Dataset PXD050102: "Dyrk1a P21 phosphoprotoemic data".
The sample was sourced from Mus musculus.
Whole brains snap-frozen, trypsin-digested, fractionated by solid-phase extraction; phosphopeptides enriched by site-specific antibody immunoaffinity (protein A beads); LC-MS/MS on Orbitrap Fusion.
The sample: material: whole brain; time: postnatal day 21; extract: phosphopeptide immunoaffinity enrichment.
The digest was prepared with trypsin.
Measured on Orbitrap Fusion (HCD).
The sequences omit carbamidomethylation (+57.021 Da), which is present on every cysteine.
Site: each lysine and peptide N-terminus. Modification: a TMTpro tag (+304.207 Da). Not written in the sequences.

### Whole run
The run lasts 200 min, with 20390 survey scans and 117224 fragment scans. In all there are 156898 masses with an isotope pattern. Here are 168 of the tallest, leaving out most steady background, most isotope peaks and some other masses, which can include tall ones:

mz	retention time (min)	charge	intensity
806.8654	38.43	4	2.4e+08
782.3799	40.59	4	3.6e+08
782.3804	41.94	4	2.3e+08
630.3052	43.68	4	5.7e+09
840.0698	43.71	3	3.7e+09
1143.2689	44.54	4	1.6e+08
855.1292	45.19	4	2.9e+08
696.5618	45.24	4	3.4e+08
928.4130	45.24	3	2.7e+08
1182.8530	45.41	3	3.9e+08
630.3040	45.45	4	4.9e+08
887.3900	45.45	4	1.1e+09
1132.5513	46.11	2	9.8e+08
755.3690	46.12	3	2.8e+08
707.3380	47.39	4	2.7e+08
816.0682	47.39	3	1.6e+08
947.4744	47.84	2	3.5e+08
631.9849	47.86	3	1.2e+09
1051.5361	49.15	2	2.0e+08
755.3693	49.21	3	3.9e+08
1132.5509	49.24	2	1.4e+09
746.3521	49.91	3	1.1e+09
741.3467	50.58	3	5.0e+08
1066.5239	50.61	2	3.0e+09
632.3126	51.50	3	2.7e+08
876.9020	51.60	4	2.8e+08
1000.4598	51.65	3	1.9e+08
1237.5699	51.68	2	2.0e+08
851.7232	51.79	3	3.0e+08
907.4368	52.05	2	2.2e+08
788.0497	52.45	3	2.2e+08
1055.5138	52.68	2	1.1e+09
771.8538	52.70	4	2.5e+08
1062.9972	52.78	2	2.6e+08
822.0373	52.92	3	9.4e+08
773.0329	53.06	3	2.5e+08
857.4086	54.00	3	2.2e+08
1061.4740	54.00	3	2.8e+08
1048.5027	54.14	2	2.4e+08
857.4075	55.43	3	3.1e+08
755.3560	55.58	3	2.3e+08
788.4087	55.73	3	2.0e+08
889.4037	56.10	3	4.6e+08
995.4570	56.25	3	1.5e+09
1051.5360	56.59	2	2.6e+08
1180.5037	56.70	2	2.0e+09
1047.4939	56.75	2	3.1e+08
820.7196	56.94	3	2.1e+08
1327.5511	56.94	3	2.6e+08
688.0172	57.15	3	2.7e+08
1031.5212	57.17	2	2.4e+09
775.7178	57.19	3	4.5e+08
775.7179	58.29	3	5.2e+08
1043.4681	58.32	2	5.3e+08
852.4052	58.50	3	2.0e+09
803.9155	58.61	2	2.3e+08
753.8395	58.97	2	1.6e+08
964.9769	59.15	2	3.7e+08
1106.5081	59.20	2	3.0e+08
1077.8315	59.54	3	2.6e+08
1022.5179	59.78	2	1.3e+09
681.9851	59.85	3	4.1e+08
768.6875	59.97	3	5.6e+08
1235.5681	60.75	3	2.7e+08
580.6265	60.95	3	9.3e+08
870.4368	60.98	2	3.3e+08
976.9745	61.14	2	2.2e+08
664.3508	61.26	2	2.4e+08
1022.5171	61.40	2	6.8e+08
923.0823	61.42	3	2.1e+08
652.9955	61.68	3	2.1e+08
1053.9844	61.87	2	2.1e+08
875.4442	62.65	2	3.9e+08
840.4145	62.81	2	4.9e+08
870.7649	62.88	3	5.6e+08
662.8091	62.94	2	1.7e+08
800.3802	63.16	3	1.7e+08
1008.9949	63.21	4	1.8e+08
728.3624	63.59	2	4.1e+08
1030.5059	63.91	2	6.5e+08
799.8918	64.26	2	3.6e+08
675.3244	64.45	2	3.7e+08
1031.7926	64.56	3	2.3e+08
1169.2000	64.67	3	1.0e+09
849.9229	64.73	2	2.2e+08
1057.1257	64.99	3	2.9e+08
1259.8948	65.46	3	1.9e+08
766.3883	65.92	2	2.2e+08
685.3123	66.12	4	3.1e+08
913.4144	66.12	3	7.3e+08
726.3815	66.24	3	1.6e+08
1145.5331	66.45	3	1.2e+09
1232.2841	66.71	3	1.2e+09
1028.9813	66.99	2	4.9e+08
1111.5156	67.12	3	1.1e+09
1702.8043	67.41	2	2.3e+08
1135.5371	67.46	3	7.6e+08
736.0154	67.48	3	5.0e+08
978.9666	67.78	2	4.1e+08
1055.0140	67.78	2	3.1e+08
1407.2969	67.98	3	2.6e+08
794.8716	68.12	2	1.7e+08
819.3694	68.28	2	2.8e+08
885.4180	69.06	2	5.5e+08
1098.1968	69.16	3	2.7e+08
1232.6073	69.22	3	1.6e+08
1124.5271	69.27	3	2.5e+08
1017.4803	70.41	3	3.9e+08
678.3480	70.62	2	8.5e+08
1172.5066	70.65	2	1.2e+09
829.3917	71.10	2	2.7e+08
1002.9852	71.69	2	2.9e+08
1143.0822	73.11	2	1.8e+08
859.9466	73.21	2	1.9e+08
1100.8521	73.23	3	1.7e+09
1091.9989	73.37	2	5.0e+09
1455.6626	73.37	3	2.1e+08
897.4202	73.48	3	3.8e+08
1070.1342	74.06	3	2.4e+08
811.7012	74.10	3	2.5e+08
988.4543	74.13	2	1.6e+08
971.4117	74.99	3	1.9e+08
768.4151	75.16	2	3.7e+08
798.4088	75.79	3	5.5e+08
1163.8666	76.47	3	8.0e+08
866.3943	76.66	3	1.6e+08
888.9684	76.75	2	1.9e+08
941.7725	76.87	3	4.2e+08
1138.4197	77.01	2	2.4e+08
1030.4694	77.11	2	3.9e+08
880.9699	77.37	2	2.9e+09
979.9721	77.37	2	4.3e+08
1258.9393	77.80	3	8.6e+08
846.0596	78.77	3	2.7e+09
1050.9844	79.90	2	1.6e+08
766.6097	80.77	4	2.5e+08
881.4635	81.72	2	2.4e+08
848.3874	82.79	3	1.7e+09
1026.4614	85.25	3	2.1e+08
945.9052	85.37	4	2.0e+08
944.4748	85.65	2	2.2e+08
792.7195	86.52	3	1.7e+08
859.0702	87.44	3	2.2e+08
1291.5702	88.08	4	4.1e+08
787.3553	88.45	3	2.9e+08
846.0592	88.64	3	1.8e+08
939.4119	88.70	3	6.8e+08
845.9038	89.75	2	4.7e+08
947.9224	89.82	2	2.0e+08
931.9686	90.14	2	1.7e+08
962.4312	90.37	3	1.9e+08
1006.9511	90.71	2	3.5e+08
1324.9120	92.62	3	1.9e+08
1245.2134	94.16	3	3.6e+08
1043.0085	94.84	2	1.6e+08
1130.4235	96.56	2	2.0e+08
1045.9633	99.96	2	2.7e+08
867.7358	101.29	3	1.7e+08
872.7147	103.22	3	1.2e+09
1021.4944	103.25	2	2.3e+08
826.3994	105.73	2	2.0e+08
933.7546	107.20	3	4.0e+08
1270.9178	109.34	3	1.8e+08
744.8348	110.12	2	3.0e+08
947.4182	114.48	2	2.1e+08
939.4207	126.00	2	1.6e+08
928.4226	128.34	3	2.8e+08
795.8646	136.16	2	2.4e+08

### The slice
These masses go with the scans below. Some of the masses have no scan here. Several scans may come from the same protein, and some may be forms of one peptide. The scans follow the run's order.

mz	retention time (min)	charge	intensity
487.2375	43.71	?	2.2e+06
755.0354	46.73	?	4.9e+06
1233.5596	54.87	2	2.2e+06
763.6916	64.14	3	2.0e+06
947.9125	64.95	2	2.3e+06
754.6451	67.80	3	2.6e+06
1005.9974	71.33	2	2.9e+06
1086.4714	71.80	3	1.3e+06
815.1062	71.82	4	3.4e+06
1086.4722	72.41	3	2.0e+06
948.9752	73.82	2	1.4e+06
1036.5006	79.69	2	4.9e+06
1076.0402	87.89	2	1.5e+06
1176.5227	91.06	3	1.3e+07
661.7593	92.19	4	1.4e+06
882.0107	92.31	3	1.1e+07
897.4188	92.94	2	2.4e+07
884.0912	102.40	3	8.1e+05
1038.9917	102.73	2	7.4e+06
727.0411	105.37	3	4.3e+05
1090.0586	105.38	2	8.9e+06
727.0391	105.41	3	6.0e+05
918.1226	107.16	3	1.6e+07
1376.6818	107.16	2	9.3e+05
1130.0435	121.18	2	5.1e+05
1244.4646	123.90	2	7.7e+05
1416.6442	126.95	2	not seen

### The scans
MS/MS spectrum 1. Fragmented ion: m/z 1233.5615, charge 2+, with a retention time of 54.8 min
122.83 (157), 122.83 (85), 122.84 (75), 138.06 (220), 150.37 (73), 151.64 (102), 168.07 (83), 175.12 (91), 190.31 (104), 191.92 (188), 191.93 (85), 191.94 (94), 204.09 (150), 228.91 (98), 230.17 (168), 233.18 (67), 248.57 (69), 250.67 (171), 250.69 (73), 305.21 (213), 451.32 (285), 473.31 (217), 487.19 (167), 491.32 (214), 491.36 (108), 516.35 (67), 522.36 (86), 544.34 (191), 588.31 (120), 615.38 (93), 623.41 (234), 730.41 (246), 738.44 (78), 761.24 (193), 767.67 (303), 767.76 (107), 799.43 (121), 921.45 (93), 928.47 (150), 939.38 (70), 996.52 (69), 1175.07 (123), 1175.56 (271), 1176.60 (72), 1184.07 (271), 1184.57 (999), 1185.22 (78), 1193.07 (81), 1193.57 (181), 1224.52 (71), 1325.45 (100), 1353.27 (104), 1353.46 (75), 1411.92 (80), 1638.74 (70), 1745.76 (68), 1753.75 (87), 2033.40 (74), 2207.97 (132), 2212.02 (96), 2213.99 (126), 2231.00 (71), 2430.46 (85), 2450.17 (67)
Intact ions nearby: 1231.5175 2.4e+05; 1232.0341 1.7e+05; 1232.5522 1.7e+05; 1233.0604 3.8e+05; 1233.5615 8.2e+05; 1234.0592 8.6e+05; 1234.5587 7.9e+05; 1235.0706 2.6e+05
Labelled peaks: 451.32 -> y1, 522.36 -> y2, 623.41 -> y3, 738.44 -> y4, 996.52 -> y6, 473.31 -> b2, 544.34 -> b3, 615.38 -> b4, 730.41 -> b5, 1638.74 -> y12-98, 1753.75 -> y13-98, 799.43 -> b6-98, 928.47 -> b7-98, 516.35 -> a3, 1184.57 -> parent-98(2+), 305.21 -> tag ion
Best match: PAAADS(+79.97)EGEEEEEDTAK (secure)

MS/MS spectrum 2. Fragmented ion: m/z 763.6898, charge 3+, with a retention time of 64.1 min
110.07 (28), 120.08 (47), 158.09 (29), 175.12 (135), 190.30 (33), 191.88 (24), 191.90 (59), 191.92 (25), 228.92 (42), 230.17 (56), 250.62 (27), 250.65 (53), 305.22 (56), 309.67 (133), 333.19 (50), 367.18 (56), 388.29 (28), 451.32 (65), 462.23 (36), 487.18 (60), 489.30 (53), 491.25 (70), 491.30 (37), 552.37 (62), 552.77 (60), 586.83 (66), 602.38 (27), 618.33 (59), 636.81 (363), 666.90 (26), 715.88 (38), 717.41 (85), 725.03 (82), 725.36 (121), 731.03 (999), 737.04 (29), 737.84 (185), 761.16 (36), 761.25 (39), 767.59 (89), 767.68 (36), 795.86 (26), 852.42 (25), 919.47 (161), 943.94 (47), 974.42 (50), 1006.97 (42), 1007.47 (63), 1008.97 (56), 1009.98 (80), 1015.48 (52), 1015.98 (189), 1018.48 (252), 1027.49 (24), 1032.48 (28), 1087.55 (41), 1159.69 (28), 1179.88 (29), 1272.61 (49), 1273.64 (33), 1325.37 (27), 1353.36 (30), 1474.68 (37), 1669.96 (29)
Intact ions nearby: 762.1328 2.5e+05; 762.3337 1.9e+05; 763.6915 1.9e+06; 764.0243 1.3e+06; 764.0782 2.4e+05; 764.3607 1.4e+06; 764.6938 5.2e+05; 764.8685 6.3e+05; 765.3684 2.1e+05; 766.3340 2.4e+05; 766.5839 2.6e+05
Labelled peaks: 175.12 -> y1, 333.19 -> y3, 462.23 -> y4, 618.33 -> y5, 309.67 -> y5(2+), 367.18 -> y6(2+), 552.77 -> y9(2+), 489.30 -> b2, 602.38 -> b3, 717.41 -> b4, 919.47 -> b6, 158.09 -> y1-17, 974.42 -> y8-17, 1272.61 -> y11-98, 636.81 -> y11-98(2+), 1474.68 -> y13-98, 737.84 -> y13-98(2+), 1087.55 -> b8-98, 731.03 -> parent-98(3+), 305.22 -> tag ion
Best match: PSLDSDVS(+79.97)LEEDRESAR (secure)

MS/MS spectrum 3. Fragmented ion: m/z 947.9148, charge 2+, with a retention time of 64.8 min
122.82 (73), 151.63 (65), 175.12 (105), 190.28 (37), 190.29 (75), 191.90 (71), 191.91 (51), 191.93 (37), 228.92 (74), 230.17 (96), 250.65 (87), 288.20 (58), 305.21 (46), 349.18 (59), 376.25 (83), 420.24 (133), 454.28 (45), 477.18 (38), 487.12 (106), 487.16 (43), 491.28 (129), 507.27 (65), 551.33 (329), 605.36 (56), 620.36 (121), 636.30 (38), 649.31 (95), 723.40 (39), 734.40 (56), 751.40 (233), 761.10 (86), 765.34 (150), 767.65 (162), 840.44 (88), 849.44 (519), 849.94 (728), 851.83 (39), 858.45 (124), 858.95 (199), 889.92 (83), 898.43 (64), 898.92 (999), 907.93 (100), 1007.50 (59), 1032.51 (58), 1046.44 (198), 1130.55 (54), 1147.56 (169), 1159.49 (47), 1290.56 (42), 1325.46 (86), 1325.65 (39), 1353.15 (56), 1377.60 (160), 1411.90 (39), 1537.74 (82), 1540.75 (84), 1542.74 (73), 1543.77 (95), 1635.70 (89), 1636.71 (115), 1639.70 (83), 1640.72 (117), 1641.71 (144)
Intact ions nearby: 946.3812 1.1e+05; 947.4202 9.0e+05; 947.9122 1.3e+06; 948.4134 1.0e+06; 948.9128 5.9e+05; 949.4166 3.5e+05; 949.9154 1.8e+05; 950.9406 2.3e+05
Labelled peaks: 175.12 -> y1, 349.18 -> y3, 636.30 -> y6, 765.34 -> y7, 420.24 -> b1, 507.27 -> b2, 620.36 -> b3, 751.40 -> b4, 1046.44 -> y10-98, 1290.56 -> y12-98, 1377.60 -> y13-98, 1032.51 -> b7-98, 723.40 -> a4, 898.92 -> parent-98(2+), 305.21 -> tag ion
Best match: DSLMPS(+79.97)DEASESSR (secure)

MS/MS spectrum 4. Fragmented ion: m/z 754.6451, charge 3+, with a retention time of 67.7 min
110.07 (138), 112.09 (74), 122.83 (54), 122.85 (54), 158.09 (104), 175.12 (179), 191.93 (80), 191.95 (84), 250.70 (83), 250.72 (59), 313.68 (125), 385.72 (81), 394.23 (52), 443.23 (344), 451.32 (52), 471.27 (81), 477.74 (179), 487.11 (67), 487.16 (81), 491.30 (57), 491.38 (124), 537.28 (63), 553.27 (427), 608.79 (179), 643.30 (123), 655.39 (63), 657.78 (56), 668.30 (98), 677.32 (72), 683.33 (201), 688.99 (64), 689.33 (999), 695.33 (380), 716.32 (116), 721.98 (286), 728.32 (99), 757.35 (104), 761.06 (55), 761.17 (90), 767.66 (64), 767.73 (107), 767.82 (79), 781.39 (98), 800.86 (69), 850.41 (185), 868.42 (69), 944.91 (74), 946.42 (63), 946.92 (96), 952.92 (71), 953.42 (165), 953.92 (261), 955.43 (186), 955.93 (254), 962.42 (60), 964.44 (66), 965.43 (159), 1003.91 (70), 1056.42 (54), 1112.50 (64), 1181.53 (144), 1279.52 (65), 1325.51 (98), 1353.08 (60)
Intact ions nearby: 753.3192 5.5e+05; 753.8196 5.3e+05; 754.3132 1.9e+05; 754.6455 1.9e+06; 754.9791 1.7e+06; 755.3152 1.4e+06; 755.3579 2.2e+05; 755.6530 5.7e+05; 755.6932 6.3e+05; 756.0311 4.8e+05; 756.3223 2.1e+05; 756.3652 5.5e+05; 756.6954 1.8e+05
Labelled peaks: 175.12 -> y1, 553.27 -> y5, 668.30 -> y6, 781.39 -> y7, 655.39 -> b3, 385.72 -> b4(2+), 443.23 -> b5(2+), 657.78 -> b8(2+), 158.09 -> y1-17, 850.41 -> y8-98, 965.43 -> y9-98, 1112.50 -> y10-98, 1279.52 -> y11-98, 868.42 -> b5-17, 477.74 -> b6-98(2+), 608.79 -> b8-98(2+), 721.98 -> parent-98(3+), 110.07 -> Imm-H, 112.09 -> Imm-R-17
Best match: HGRDDS(+79.97)FDS(+79.97)LDSFGSR (secure)

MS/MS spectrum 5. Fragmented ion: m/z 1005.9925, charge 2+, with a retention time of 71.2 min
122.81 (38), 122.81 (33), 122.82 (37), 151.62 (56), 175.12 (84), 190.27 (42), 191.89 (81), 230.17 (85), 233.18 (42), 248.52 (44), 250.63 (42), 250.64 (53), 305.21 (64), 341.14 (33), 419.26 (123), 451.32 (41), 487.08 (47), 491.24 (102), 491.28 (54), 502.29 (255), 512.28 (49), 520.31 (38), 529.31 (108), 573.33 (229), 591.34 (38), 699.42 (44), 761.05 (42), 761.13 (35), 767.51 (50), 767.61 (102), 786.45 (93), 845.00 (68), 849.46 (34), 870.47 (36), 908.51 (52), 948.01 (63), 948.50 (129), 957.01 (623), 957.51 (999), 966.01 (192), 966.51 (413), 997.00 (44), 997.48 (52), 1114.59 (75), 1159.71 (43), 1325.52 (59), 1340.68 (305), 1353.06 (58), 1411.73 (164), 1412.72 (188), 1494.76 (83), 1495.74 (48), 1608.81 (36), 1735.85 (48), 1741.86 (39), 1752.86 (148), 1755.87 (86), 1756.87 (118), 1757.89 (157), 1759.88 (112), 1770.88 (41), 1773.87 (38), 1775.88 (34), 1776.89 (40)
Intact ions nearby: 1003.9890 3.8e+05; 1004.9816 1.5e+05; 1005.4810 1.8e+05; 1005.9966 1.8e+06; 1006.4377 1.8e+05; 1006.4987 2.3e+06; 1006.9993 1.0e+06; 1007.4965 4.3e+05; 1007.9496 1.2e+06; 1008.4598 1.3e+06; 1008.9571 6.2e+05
Labelled peaks: 175.12 -> y1, 529.31 -> y5, 699.42 -> y7, 786.45 -> y8, 1114.59 -> y11, 1340.68 -> y13, 1411.73 -> y14, 419.26 -> b1, 512.28 -> y5-17, 1494.76 -> y15-98, 502.29 -> b2-98, 573.33 -> b3-98, 870.47 -> b6-98, 957.01 -> parent-98(2+), 997.00 -> parent-18(2+), 997.48 -> parent-17(2+), 305.21 -> tag ion, 957.51 -> parent-98(2+) M+1, 1412.72 -> y14 M+1
Best match: NT(+79.97)APEAQESGLPSGLR (secure)

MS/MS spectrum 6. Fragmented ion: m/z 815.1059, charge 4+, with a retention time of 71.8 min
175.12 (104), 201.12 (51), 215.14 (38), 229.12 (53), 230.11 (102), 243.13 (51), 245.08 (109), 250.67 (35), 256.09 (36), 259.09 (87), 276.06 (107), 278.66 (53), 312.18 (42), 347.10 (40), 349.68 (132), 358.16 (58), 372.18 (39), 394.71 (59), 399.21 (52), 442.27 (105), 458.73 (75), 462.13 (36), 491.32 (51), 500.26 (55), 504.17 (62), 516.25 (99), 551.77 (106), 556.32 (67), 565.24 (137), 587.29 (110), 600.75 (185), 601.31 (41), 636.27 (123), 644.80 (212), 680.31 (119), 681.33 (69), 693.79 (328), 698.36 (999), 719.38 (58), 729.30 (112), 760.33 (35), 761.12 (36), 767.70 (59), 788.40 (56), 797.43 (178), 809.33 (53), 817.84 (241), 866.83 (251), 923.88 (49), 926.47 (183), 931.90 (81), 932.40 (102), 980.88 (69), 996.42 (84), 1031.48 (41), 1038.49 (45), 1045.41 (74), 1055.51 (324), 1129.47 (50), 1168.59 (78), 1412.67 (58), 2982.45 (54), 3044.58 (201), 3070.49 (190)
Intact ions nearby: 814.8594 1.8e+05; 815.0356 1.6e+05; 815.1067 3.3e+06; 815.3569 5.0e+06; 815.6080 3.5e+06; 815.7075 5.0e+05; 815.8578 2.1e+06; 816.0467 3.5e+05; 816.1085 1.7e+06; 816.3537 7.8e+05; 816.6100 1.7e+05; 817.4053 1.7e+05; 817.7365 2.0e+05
Labelled peaks: 175.12 -> y1, 312.18 -> y2, 399.21 -> y3, 500.26 -> y4, 601.31 -> y5, 698.36 -> y6, 349.68 -> y6(2+), 797.43 -> y7, 926.47 -> y8, 1055.51 -> y9, 1168.59 -> y10, 1412.67 -> y12, 442.27 -> b1, 556.32 -> b2, 278.66 -> b2(2+), 719.38 -> b3, 1129.47 -> b6, 565.24 -> b6(2+), 600.75 -> b7(2+), 636.27 -> b8(2+), 693.79 -> b9(2+), 729.30 -> b10(2+), 809.33 -> b11(2+), 866.83 -> b12(2+), 980.88 -> b14(2+), 1045.41 -> b15(2+), 681.33 -> y6-17, 1038.49 -> y9-17, 788.40 -> b4-98, 394.71 -> b4-98(2+), 996.42 -> b5-18, 458.73 -> b5-98(2+), 1031.48 -> b6-98, 516.25 -> b6-98(2+), 551.77 -> b7-98(2+), 587.29 -> b8-98(2+), 644.80 -> b9-98(2+), 680.31 -> b10-98(2+), 760.33 -> b11-98(2+), 817.84 -> b12-98(2+), 931.90 -> b14-98(2+), 201.12 -> int(DI-28), 215.14 -> int(EI-28), 229.12 -> int(DI), 243.13 -> int(EI), 245.08 -> int(DE), 259.09 -> int(EE), 276.06 -> int(CD), 347.10 -> int(DAC), 358.16 -> int(IDE), 372.18 -> int(EIE), 462.13 -> int(DACD), 504.17 -> int(CDID), 932.40 -> b14-98(2+) M+1
Best match: HNYS(+79.97)QDAADACDIDEIEEVPTTSHR (secure)

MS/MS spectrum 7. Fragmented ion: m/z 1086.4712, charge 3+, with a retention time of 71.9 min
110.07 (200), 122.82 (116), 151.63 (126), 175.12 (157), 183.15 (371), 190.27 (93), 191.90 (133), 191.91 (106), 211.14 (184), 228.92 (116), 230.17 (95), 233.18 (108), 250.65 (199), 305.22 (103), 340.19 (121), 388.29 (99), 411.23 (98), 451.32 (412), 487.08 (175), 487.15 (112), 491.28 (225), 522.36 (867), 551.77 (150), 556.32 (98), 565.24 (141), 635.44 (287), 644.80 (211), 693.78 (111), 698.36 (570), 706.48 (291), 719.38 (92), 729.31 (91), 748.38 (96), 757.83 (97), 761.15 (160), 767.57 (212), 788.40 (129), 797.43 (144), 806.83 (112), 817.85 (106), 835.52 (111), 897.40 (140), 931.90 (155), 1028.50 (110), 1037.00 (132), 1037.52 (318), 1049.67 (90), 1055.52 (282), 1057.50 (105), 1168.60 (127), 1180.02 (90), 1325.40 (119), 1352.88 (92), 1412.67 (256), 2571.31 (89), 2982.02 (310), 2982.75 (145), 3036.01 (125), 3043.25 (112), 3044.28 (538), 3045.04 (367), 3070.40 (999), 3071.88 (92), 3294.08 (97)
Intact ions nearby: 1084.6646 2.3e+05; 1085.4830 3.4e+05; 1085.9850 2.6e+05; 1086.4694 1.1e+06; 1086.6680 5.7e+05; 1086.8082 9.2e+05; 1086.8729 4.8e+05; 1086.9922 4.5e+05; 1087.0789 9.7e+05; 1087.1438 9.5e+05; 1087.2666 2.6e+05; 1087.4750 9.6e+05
The same neutral mass as scan 6, at another charge and at about the same time. Recurring here: scan 6's b9(2+), b10(2+), y1, y6, y7, y9, y10 and y12.
Labelled peaks: 175.12 -> y1, 698.36 -> y6, 797.43 -> y7, 1055.52 -> y9, 1168.60 -> y10, 1412.67 -> y12, 556.32 -> b2, 719.38 -> b3, 565.24 -> b6(2+), 693.78 -> b9(2+), 729.31 -> b10(2+), 788.40 -> b4-98, 551.77 -> b7-98(2+), 644.80 -> b9-98(2+), 817.85 -> b12-98(2+), 931.90 -> b14-98(2+), 110.07 -> Imm-H, 305.22 -> tag ion
Best match: HNYS(+79.97)QDAADACDIDEIEEVPTTSHR (secure)

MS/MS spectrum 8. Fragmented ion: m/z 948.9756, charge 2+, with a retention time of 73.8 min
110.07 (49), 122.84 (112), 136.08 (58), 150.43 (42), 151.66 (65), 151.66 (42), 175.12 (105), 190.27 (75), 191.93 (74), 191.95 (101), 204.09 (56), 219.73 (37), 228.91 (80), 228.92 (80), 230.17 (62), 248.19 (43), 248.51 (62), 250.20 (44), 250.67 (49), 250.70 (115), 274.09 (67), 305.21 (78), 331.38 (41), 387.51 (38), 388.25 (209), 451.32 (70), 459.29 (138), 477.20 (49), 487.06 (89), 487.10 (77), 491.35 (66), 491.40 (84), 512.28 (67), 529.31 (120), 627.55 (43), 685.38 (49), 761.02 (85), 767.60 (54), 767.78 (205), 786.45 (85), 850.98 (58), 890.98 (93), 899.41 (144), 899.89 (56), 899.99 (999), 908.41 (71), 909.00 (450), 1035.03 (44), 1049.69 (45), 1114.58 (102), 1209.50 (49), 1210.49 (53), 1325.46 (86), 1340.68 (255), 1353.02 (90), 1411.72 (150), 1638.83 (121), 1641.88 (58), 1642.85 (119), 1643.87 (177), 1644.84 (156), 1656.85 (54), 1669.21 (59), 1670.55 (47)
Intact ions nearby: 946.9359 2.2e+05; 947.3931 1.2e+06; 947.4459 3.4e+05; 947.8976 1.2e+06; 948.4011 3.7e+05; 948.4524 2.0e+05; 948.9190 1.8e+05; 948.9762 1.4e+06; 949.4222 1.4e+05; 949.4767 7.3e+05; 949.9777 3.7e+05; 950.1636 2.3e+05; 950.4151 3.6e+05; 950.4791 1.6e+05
Compared with scan 5, the neutral mass is about 114.03 Da lighter. The peaks in common include that scan's y1, y5, y8, y11, y13 and y14.
Labelled peaks: 175.12 -> y1, 529.31 -> y5, 786.45 -> y8, 1114.58 -> y11, 1340.68 -> y13, 1411.72 -> y14, 512.28 -> y5-17, 459.29 -> b2-98, 685.38 -> b4-98, 899.99 -> parent-98(2+), 305.21 -> tag ion
Best match: T(+79.97)APEAQESGLPSGLR (probable)

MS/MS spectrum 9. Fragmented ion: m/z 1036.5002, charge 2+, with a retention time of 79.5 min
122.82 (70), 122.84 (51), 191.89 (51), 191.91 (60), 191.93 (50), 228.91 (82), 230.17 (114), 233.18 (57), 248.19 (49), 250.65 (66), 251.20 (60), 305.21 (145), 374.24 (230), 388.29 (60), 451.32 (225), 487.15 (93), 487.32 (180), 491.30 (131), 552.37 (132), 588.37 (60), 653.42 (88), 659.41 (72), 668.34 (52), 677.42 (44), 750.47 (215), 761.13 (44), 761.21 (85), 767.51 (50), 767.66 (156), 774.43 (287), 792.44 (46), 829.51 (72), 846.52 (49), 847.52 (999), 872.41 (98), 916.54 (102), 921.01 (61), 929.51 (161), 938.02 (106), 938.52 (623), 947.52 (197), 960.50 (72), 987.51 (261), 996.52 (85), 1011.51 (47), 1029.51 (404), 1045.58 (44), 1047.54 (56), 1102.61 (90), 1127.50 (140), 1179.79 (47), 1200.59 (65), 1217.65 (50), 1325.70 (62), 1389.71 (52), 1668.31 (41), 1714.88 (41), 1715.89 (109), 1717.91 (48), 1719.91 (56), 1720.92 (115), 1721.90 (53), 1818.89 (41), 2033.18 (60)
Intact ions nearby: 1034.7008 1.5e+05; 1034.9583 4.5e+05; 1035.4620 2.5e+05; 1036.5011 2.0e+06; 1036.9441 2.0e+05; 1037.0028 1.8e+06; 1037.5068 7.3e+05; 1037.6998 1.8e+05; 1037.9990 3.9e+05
Labelled peaks: 451.32 -> y1, 552.37 -> y2, 653.42 -> y3, 750.47 -> y4, 847.52 -> y5, 1200.59 -> y8, 872.41 -> b5, 829.51 -> y5-18, 916.54 -> y6-98, 996.52 -> y6-18, 1045.58 -> y7-98, 1102.61 -> y8-98, 1217.65 -> y9-98, 1389.71 -> y11-98, 487.32 -> b2-98, 588.37 -> b3-98, 668.34 -> b3-18, 659.41 -> b4-98, 774.43 -> b5-98, 960.50 -> b7-98, 1127.50 -> b8-98, 987.51 -> parent-98(2+), 305.21 -> tag ion
Best match: S(+79.97)ITADGES(+79.97)PPTTK (secure)

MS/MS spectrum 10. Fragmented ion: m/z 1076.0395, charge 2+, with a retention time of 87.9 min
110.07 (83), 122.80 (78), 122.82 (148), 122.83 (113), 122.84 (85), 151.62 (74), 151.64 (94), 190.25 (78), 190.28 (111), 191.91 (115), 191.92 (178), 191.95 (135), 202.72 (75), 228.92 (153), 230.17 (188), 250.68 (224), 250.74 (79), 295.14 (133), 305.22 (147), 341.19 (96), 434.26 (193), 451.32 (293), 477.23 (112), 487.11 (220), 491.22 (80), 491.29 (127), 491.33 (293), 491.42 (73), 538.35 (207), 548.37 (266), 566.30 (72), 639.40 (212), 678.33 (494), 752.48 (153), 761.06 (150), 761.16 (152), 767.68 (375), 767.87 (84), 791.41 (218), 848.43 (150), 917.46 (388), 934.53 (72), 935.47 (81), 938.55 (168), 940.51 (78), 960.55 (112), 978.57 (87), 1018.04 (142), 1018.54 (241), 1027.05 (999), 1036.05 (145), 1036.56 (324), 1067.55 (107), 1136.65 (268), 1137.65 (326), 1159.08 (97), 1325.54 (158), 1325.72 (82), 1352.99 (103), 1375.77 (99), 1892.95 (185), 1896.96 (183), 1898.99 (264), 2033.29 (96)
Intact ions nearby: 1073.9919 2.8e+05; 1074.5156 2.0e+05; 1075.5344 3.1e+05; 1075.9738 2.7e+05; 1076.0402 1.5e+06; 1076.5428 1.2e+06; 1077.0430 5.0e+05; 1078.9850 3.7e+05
Labelled peaks: 451.32 -> y1, 538.35 -> y2, 639.40 -> y3, 752.48 -> y4, 938.55 -> y6, 1136.65 -> y8, 434.26 -> b1, 678.33 -> b3, 791.41 -> b4, 848.43 -> b5, 1375.77 -> y11-98, 917.46 -> b6-98, 1027.05 -> parent-98(2+), 305.22 -> tag ion, 1137.65 -> y8 M+1
Best match: EEDLGS(+79.97)PTGELTSK (probable); EEDLGSPT(+79.97)GELTSK (outside chance)

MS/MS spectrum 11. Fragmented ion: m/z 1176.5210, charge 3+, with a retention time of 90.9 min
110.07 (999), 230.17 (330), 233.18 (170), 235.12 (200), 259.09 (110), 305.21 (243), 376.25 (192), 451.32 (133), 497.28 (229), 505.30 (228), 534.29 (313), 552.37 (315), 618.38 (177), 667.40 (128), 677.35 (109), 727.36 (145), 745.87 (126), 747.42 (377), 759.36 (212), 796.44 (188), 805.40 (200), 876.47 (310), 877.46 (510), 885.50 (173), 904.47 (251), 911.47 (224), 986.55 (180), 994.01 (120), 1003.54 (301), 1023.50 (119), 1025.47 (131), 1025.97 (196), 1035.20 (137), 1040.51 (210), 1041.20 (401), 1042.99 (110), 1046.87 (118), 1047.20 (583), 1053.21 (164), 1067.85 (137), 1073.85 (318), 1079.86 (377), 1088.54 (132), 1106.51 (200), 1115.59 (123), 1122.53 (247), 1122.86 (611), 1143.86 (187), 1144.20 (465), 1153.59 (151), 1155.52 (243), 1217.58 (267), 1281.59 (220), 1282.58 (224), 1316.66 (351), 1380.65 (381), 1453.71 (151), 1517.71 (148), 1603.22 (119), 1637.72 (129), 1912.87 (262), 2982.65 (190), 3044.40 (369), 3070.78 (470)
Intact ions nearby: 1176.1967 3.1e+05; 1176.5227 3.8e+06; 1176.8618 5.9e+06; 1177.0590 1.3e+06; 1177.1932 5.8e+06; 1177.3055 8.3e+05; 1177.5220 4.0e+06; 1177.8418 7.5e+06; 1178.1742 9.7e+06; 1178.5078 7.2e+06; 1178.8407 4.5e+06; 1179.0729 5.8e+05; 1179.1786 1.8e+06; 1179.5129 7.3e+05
Labelled peaks: no ion series assigned
Best match: no confident match

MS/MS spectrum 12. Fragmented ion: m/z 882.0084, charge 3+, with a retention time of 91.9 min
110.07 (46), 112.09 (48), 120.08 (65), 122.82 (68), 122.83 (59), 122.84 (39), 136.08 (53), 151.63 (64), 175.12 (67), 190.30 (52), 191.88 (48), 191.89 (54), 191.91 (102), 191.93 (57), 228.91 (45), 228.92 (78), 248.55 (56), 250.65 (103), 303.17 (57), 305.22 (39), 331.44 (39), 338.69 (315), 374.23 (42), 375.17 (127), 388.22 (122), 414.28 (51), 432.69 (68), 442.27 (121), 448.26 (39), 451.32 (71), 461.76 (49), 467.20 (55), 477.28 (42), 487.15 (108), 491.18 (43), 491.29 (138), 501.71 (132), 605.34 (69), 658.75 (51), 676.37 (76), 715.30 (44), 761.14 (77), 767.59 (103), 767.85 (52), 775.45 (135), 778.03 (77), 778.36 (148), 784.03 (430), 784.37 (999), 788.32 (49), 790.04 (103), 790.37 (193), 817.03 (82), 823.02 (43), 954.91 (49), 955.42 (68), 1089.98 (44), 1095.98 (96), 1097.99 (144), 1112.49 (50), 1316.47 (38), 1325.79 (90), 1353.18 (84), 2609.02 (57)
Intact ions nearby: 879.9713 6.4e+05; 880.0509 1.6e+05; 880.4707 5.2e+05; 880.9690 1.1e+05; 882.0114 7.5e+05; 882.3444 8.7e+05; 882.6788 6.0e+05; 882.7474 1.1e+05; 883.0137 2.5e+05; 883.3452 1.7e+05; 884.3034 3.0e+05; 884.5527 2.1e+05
Labelled peaks: 175.12 -> y1, 375.17 -> y5(2+), 432.69 -> y6(2+), 442.27 -> b1, 605.34 -> b2, 303.17 -> b2(2+), 676.37 -> b3, 338.69 -> b3(2+), 775.45 -> b4, 388.22 -> b4(2+), 461.76 -> b5(2+), 467.20 -> y7-98(2+), 414.28 -> a1, 110.07 -> Imm-H, 112.09 -> Imm-R-17, 120.08 -> Imm-F, 136.08 -> Imm-Y, 305.22 -> tag ion
Best match: HYAVFLS(+79.97)EDS(+79.97)S(+79.97)DEECRR (probable)

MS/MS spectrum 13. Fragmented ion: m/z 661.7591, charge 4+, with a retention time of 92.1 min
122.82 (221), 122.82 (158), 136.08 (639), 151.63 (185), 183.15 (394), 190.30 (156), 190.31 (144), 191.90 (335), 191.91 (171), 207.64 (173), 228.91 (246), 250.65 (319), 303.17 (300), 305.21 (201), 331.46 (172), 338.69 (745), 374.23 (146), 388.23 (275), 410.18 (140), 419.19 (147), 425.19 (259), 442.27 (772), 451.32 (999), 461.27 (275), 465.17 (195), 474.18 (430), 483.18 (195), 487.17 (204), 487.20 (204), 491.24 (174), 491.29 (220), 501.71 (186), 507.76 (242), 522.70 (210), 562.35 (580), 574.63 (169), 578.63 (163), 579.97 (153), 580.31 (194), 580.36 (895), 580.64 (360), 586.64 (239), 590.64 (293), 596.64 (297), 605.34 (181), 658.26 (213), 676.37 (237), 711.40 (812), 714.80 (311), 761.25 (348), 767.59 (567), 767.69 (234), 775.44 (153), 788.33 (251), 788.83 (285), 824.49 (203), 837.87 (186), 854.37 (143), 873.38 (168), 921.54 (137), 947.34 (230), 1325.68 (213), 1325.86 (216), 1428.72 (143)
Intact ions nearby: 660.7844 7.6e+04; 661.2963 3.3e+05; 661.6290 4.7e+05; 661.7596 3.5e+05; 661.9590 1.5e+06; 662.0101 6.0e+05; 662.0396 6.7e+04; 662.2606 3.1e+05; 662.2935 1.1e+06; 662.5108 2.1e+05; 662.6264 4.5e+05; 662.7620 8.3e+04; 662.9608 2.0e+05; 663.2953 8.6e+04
The same neutral mass and time as scan 12, whose b2, b2(2+), b3, b3(2+), b4 and b4(2+) are here too. So this is probably the same peptide, although on its own this scan gives no match.
Labelled peaks: no ion series assigned
Best match: not identified

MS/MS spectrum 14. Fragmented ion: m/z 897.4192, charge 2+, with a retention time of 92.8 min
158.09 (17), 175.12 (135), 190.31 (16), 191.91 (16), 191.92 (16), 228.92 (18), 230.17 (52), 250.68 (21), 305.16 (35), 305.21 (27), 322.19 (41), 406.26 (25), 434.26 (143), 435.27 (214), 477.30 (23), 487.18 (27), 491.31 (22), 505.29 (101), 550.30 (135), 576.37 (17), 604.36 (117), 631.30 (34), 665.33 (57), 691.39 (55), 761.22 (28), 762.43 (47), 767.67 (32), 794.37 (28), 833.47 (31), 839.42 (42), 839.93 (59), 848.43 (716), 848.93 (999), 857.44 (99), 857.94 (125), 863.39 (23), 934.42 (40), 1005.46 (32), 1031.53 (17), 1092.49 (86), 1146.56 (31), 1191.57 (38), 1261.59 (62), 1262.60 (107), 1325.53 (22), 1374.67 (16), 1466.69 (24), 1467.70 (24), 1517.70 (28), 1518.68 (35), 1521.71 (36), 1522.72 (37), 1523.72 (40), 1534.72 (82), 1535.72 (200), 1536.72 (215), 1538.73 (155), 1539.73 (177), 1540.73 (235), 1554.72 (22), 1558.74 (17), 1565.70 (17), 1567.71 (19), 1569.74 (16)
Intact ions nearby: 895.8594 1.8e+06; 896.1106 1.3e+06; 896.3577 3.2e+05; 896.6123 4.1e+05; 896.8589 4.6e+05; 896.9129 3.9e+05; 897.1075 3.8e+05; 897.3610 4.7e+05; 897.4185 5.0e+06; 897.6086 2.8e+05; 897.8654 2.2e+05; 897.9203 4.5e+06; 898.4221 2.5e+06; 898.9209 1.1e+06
Labelled peaks: 175.12 -> y1, 322.19 -> y2, 435.27 -> y3, 550.30 -> y4, 665.33 -> y5, 794.37 -> y6, 434.26 -> b1, 505.29 -> b2, 604.36 -> b3, 691.39 -> b4, 762.43 -> b5, 833.47 -> b6, 158.09 -> y1-17, 305.16 -> y2-17, 863.39 -> y7-98, 934.42 -> y8-98, 1005.46 -> y9-98, 1092.49 -> y10-98, 1191.57 -> y11-98, 1262.60 -> y12-98, 1031.53 -> b8-98, 1146.56 -> b9-98, 1261.59 -> b10-98, 1374.67 -> b11-98, 406.26 -> a1, 477.30 -> a2, 576.37 -> a3, 848.43 -> parent-98(2+), 305.21 -> tag ion, 848.93 -> parent-98(2+) M+1
Best match: EAVSAAS(+79.97)EDDIFR (secure)

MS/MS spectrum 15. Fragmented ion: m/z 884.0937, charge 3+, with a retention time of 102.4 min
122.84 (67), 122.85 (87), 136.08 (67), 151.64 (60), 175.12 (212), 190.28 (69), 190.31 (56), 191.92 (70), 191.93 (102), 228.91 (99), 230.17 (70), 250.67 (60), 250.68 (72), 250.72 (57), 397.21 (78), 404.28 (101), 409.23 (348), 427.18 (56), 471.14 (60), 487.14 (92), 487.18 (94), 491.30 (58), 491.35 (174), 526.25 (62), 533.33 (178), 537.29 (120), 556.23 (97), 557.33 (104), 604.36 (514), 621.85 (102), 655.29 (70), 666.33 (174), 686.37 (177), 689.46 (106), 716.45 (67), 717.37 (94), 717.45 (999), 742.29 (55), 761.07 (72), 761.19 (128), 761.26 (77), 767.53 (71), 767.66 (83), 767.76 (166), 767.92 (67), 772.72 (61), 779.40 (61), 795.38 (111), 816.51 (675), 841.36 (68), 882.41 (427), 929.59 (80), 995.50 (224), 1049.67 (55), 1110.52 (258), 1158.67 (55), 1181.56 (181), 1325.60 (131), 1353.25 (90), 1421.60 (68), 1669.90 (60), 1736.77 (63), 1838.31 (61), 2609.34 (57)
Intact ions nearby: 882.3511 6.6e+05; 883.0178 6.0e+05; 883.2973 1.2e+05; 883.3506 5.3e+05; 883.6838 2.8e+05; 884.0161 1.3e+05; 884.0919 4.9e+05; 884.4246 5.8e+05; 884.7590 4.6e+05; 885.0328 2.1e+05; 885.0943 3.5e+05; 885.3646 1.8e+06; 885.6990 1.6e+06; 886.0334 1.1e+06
Labelled peaks: 175.12 -> y1, 409.23 -> y3, 537.29 -> y4, 666.33 -> y5, 795.38 -> y6, 882.41 -> y7, 995.50 -> y8, 1110.52 -> y9, 1181.56 -> y10, 404.28 -> b1, 533.33 -> b2, 604.36 -> b3, 717.45 -> b4, 816.51 -> b5, 929.59 -> b6, 1736.77 -> y15-98, 689.46 -> a4
Best match: VEAIVIS(+79.97)DEEADLSEEQPHR (secure)

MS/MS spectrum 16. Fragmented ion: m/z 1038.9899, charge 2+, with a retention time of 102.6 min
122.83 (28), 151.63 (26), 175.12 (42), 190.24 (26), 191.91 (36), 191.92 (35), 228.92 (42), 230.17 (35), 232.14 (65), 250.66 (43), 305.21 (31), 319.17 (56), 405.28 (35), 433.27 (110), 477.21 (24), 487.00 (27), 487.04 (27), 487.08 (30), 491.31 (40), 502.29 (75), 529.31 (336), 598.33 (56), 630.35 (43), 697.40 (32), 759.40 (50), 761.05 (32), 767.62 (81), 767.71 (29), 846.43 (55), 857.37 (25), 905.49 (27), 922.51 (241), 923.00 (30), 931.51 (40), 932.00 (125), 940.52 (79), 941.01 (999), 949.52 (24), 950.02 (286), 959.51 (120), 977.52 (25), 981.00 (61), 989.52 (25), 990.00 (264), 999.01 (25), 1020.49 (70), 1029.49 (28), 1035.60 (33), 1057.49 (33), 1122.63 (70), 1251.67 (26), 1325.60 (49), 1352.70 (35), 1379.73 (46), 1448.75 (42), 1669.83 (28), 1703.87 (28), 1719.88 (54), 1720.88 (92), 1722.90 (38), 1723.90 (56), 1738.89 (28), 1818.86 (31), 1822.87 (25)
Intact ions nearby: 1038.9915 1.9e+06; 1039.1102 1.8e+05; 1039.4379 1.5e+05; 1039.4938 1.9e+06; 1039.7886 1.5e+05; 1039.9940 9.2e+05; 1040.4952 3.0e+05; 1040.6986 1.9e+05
Labelled peaks: 175.12 -> y1, 232.14 -> y2, 319.17 -> y3, 529.31 -> y5, 1020.49 -> y10, 433.27 -> b1, 857.37 -> b4, 1057.49 -> b6, 598.33 -> y6-98, 697.40 -> y7-98, 922.51 -> y10-98, 1035.60 -> y11-98, 1122.63 -> y12-98, 1251.67 -> y13-98, 1379.73 -> y14-98, 502.29 -> b2-98, 630.35 -> b3-98, 759.40 -> b4-98, 846.43 -> b5-98, 959.51 -> b6-98, 405.28 -> a1, 1029.49 -> a6, 990.00 -> parent-98(2+), 477.21 -> int(VS(+79.97)PL), 305.21 -> tag ion
Best match: QS(+79.97)QESLPGAVS(+79.97)PLSGR (secure)

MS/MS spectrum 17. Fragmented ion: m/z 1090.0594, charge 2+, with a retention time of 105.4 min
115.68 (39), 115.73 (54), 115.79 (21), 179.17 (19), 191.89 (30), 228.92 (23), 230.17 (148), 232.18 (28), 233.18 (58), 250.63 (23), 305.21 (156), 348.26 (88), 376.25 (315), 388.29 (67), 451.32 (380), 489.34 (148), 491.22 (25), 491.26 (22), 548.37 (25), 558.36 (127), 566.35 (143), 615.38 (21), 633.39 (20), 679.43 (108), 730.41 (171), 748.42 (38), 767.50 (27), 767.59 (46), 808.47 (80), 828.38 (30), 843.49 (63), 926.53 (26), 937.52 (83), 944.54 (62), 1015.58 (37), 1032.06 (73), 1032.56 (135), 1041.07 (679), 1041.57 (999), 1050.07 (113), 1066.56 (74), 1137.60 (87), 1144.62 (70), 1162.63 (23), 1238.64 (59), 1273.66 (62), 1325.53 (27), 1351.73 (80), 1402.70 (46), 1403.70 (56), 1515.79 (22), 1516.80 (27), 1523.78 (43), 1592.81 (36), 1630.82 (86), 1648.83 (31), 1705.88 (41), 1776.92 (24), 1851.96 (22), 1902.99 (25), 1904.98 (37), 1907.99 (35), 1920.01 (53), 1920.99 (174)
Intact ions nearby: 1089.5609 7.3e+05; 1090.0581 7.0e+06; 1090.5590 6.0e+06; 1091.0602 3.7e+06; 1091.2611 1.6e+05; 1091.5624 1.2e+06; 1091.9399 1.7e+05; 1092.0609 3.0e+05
Labelled peaks: 451.32 -> y1, 566.35 -> y2, 679.43 -> y3, 808.47 -> y4, 937.52 -> y5, 1066.56 -> y6, 1137.60 -> y7, 1238.64 -> y8, 1351.73 -> y9, 1523.78 -> y11, 376.25 -> b1, 489.34 -> b2, 828.38 -> b5, 1592.81 -> y12-98, 1705.88 -> y13-98, 558.36 -> b3-98, 615.38 -> b4-98, 730.41 -> b5-98, 843.49 -> b6-98, 944.54 -> b7-98, 1015.58 -> b8-98, 1144.62 -> b9-98, 1273.66 -> b10-98, 1402.70 -> b11-98, 1515.79 -> b12-98, 1630.82 -> b13-98, 348.26 -> a1, 1041.07 -> parent-98(2+), 305.21 -> tag ion, 1041.57 -> parent-98(2+) M+1, 1403.70 -> b11-98 M+1, 1516.80 -> b12-98 M+1
Best match: AIS(+79.97)GDLTAEEELDK (secure)

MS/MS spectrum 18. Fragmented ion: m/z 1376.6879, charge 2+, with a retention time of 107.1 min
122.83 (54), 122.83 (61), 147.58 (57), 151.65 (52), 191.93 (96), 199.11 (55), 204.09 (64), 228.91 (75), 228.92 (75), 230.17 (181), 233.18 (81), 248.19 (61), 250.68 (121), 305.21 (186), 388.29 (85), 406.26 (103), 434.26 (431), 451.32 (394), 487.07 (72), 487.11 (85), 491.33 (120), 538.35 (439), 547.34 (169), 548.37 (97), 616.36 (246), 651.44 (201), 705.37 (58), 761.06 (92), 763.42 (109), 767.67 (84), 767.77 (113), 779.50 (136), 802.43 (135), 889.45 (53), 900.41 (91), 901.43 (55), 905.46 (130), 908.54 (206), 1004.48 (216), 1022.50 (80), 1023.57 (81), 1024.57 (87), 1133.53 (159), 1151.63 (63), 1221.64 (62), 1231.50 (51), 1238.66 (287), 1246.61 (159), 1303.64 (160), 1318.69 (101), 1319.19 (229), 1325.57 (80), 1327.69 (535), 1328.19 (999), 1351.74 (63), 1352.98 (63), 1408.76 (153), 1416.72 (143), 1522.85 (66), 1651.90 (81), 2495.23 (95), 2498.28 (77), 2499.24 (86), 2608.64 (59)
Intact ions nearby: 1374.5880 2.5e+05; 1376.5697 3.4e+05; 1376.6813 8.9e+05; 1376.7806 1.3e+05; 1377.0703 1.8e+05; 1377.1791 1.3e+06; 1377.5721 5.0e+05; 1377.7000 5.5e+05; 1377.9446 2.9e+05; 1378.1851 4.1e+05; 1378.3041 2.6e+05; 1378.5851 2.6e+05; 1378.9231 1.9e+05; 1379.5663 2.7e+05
Labelled peaks: 451.32 -> y1, 538.35 -> y2, 651.44 -> y3, 779.50 -> y4, 908.54 -> y5, 1023.57 -> y6, 1151.63 -> y7, 1238.66 -> y8, 1351.74 -> y9, 1408.76 -> y10, 434.26 -> b1, 547.34 -> b2, 900.41 -> b5, 1231.50 -> b8, 1221.64 -> y8-17, 616.36 -> b3-98, 802.43 -> b5-98, 889.45 -> b6-98, 1004.48 -> b7-98, 1133.53 -> b8-98, 1246.61 -> b9-98, 1303.64 -> b10-98, 1416.72 -> b11-98, 406.26 -> a1, 1327.69 -> parent-98(2+), 305.21 -> tag ion, 1024.57 -> y6 M+1, 1328.19 -> parent-98(2+) M+1
Best match: ELS(+79.97)GESDELGISQDEQLSK (secure)

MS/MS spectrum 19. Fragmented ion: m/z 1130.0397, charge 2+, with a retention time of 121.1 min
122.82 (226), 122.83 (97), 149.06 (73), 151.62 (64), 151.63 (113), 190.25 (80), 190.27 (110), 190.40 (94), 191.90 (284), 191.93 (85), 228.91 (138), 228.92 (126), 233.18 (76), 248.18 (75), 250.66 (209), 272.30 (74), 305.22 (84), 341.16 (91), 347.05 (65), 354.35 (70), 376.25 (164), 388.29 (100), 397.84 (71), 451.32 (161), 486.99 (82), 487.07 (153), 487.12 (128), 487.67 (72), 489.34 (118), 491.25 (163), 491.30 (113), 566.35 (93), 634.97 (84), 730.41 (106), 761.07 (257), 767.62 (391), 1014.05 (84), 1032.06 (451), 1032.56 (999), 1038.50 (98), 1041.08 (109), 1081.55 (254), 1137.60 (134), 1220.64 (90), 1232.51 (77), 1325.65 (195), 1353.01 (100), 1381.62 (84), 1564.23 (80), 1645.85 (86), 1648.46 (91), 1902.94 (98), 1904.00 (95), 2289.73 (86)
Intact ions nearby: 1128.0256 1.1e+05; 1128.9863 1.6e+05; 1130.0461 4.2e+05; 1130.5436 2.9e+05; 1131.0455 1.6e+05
Relative to scan 17, the neutral mass is about 79.96 Da heavier. Shared peaks include scan 17's b1, b2, y1, y2 and y7.
Labelled peaks: 451.32 -> y1, 566.35 -> y2, 1137.60 -> y7, 376.25 -> b1, 489.34 -> b2, 1220.64 -> y8-98, 730.41 -> b5-98, 305.22 -> tag ion
Best match: AIS(+79.97)GDLT(+79.97)AEEELDK (probable)

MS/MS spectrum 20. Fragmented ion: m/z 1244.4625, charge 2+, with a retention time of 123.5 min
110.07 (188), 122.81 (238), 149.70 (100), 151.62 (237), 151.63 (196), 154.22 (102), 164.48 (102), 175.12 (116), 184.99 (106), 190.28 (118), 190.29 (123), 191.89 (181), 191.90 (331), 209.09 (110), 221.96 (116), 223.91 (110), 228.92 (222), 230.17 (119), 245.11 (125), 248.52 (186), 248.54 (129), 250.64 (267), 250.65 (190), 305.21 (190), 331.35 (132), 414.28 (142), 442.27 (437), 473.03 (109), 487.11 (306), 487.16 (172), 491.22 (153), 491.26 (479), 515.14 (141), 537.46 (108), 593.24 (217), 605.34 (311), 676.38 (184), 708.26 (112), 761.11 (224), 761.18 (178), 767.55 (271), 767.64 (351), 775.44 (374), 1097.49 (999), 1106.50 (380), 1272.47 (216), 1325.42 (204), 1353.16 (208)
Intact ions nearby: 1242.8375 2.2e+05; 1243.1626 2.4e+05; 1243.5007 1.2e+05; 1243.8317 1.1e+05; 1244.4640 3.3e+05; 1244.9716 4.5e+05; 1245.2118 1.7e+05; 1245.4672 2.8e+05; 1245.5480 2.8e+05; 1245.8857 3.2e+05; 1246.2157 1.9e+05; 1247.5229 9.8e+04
Compared with scan 12, this peptide measures about 156.09 Da lighter. Shared peaks include that scan's b1, b2, b3, b4 and y1.
Labelled peaks: 175.12 -> y1, 593.24 -> y4, 708.26 -> y5, 442.27 -> b1, 605.34 -> b2, 676.38 -> b3, 775.44 -> b4, 414.28 -> a1, 110.07 -> Imm-H, 305.21 -> tag ion
Best match: HYAVFLS(+79.97)EDS(+79.97)S(+79.97)DEECR (favoured)

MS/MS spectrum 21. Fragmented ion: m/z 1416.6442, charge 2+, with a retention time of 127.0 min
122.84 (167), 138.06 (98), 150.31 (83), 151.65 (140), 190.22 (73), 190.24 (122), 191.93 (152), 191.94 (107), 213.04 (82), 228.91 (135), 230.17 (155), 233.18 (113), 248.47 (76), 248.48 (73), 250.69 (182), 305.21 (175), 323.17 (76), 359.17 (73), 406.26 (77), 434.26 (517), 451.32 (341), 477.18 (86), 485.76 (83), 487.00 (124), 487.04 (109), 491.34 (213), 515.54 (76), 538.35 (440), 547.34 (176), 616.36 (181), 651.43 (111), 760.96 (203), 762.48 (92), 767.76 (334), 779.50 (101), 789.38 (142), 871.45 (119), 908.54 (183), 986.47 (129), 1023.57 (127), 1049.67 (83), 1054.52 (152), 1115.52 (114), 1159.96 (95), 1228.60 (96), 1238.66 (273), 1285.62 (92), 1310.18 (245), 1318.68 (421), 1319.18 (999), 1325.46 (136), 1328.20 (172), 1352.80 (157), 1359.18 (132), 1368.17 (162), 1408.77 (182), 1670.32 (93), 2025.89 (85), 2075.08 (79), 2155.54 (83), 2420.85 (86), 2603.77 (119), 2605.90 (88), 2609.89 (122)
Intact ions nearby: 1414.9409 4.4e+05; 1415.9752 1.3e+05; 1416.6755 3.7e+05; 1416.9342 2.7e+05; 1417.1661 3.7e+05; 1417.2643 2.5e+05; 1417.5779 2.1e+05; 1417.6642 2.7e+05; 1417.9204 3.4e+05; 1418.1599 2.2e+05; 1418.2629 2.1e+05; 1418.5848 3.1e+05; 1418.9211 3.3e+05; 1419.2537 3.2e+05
Relative to scan 18, this peptide measures about 79.91 Da heavier. Shared peaks include that scan's y1, y2, y3, y4, y5, y6, y8 and y10.
Labelled peaks: 451.32 -> y1, 538.35 -> y2, 651.43 -> y3, 779.50 -> y4, 908.54 -> y5, 1023.57 -> y6, 1238.66 -> y8, 1408.77 -> y10, 434.26 -> b1, 547.34 -> b2, 616.36 -> b3-98, 406.26 -> a1, 305.21 -> tag ion
Best match: ELS(+79.97)GES(+79.97)DELGISQDEQLSK (probable)

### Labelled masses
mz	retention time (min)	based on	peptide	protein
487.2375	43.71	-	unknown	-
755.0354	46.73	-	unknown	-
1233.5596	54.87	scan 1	PAAADS(+79.97)EGEEEEEDTAK	Abcf1
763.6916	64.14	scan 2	PSLDSDVS(+79.97)LEEDRESAR	Cacnb3
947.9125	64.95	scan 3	DSLMPS(+79.97)DEASESSR	Cacnb3
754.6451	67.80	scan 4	HGRDDS(+79.97)FDS(+79.97)LDSFGSR	Limch1
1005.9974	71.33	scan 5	NT(+79.97)APEAQESGLPSGLR	Ankrd34a
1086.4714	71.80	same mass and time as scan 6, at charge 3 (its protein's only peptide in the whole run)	HNYS(+79.97)QDAADACDIDEIEEVPTTSHR	Neto1 (rests on one peptide)
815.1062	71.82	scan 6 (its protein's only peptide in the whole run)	HNYS(+79.97)QDAADACDIDEIEEVPTTSHR	Neto1 (rests on one peptide)
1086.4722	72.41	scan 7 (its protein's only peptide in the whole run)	HNYS(+79.97)QDAADACDIDEIEEVPTTSHR	Neto1 (rests on one peptide)
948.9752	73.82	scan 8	T(+79.97)APEAQESGLPSGLR	Ankrd34a
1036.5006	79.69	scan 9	S(+79.97)ITADGES(+79.97)PPTTK	Cacna1c
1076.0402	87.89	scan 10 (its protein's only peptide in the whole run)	EEDLGS(+79.97)PTGELTSK (site uncertain)	Smg8 (rests on one peptide)
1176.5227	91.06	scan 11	unknown	-
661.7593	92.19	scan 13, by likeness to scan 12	HYAVFLS(+79.97)EDS(+79.97)S(+79.97)DEECRR	Dennd1a
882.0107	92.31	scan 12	HYAVFLS(+79.97)EDS(+79.97)S(+79.97)DEECRR	Dennd1a
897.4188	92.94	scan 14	EAVSAAS(+79.97)EDDIFR	Cacna1c
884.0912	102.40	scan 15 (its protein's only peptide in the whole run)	VEAIVIS(+79.97)DEEADLSEEQPHR	Zbtb3 (rests on one peptide)
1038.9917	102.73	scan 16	QS(+79.97)QESLPGAVS(+79.97)PLSGR	Ankrd34a
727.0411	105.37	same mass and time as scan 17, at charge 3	AIS(+79.97)GDLTAEEELDK	Cacna1c
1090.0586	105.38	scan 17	AIS(+79.97)GDLTAEEELDK	Cacna1c
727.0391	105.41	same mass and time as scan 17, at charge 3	AIS(+79.97)GDLTAEEELDK	Cacna1c
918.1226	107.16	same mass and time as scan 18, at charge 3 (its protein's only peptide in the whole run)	ELS(+79.97)GESDELGISQDEQLSK	Sh3kbp1 (rests on one peptide)
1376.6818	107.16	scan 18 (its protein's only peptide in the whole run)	ELS(+79.97)GESDELGISQDEQLSK	Sh3kbp1 (rests on one peptide)
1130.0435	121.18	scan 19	AIS(+79.97)GDLT(+79.97)AEEELDK	Cacna1c
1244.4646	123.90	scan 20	HYAVFLS(+79.97)EDS(+79.97)S(+79.97)DEECR (uncertain)	Dennd1a, if the peptide is right
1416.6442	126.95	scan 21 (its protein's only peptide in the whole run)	ELS(+79.97)GES(+79.97)DELGISQDEQLSK	Sh3kbp1 (rests on one peptide)

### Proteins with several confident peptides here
- Scans 2 and 3: 2 peptides of Voltage-dependent L-type calcium channel subunit beta-3 (Cacnb3, P54285). These scans cover residues 25-41 and 398-411 of its 484 residues.
- Scans 5, 8 and 16: 3 peptides of Ankyrin repeat domain 34A (Ankrd34a, B2RW11). These scans cover residues 314-329 and 381-396 of its 495 residues.
- Scans 9, 14, 17 and 19: 3 peptides of Voltage-dependent L-type calcium channel subunit alpha-1C (Cacna1c, Q01815). These scans cover residues 808-820, 1668-1681 and 1685-1697 of its 2139 residues.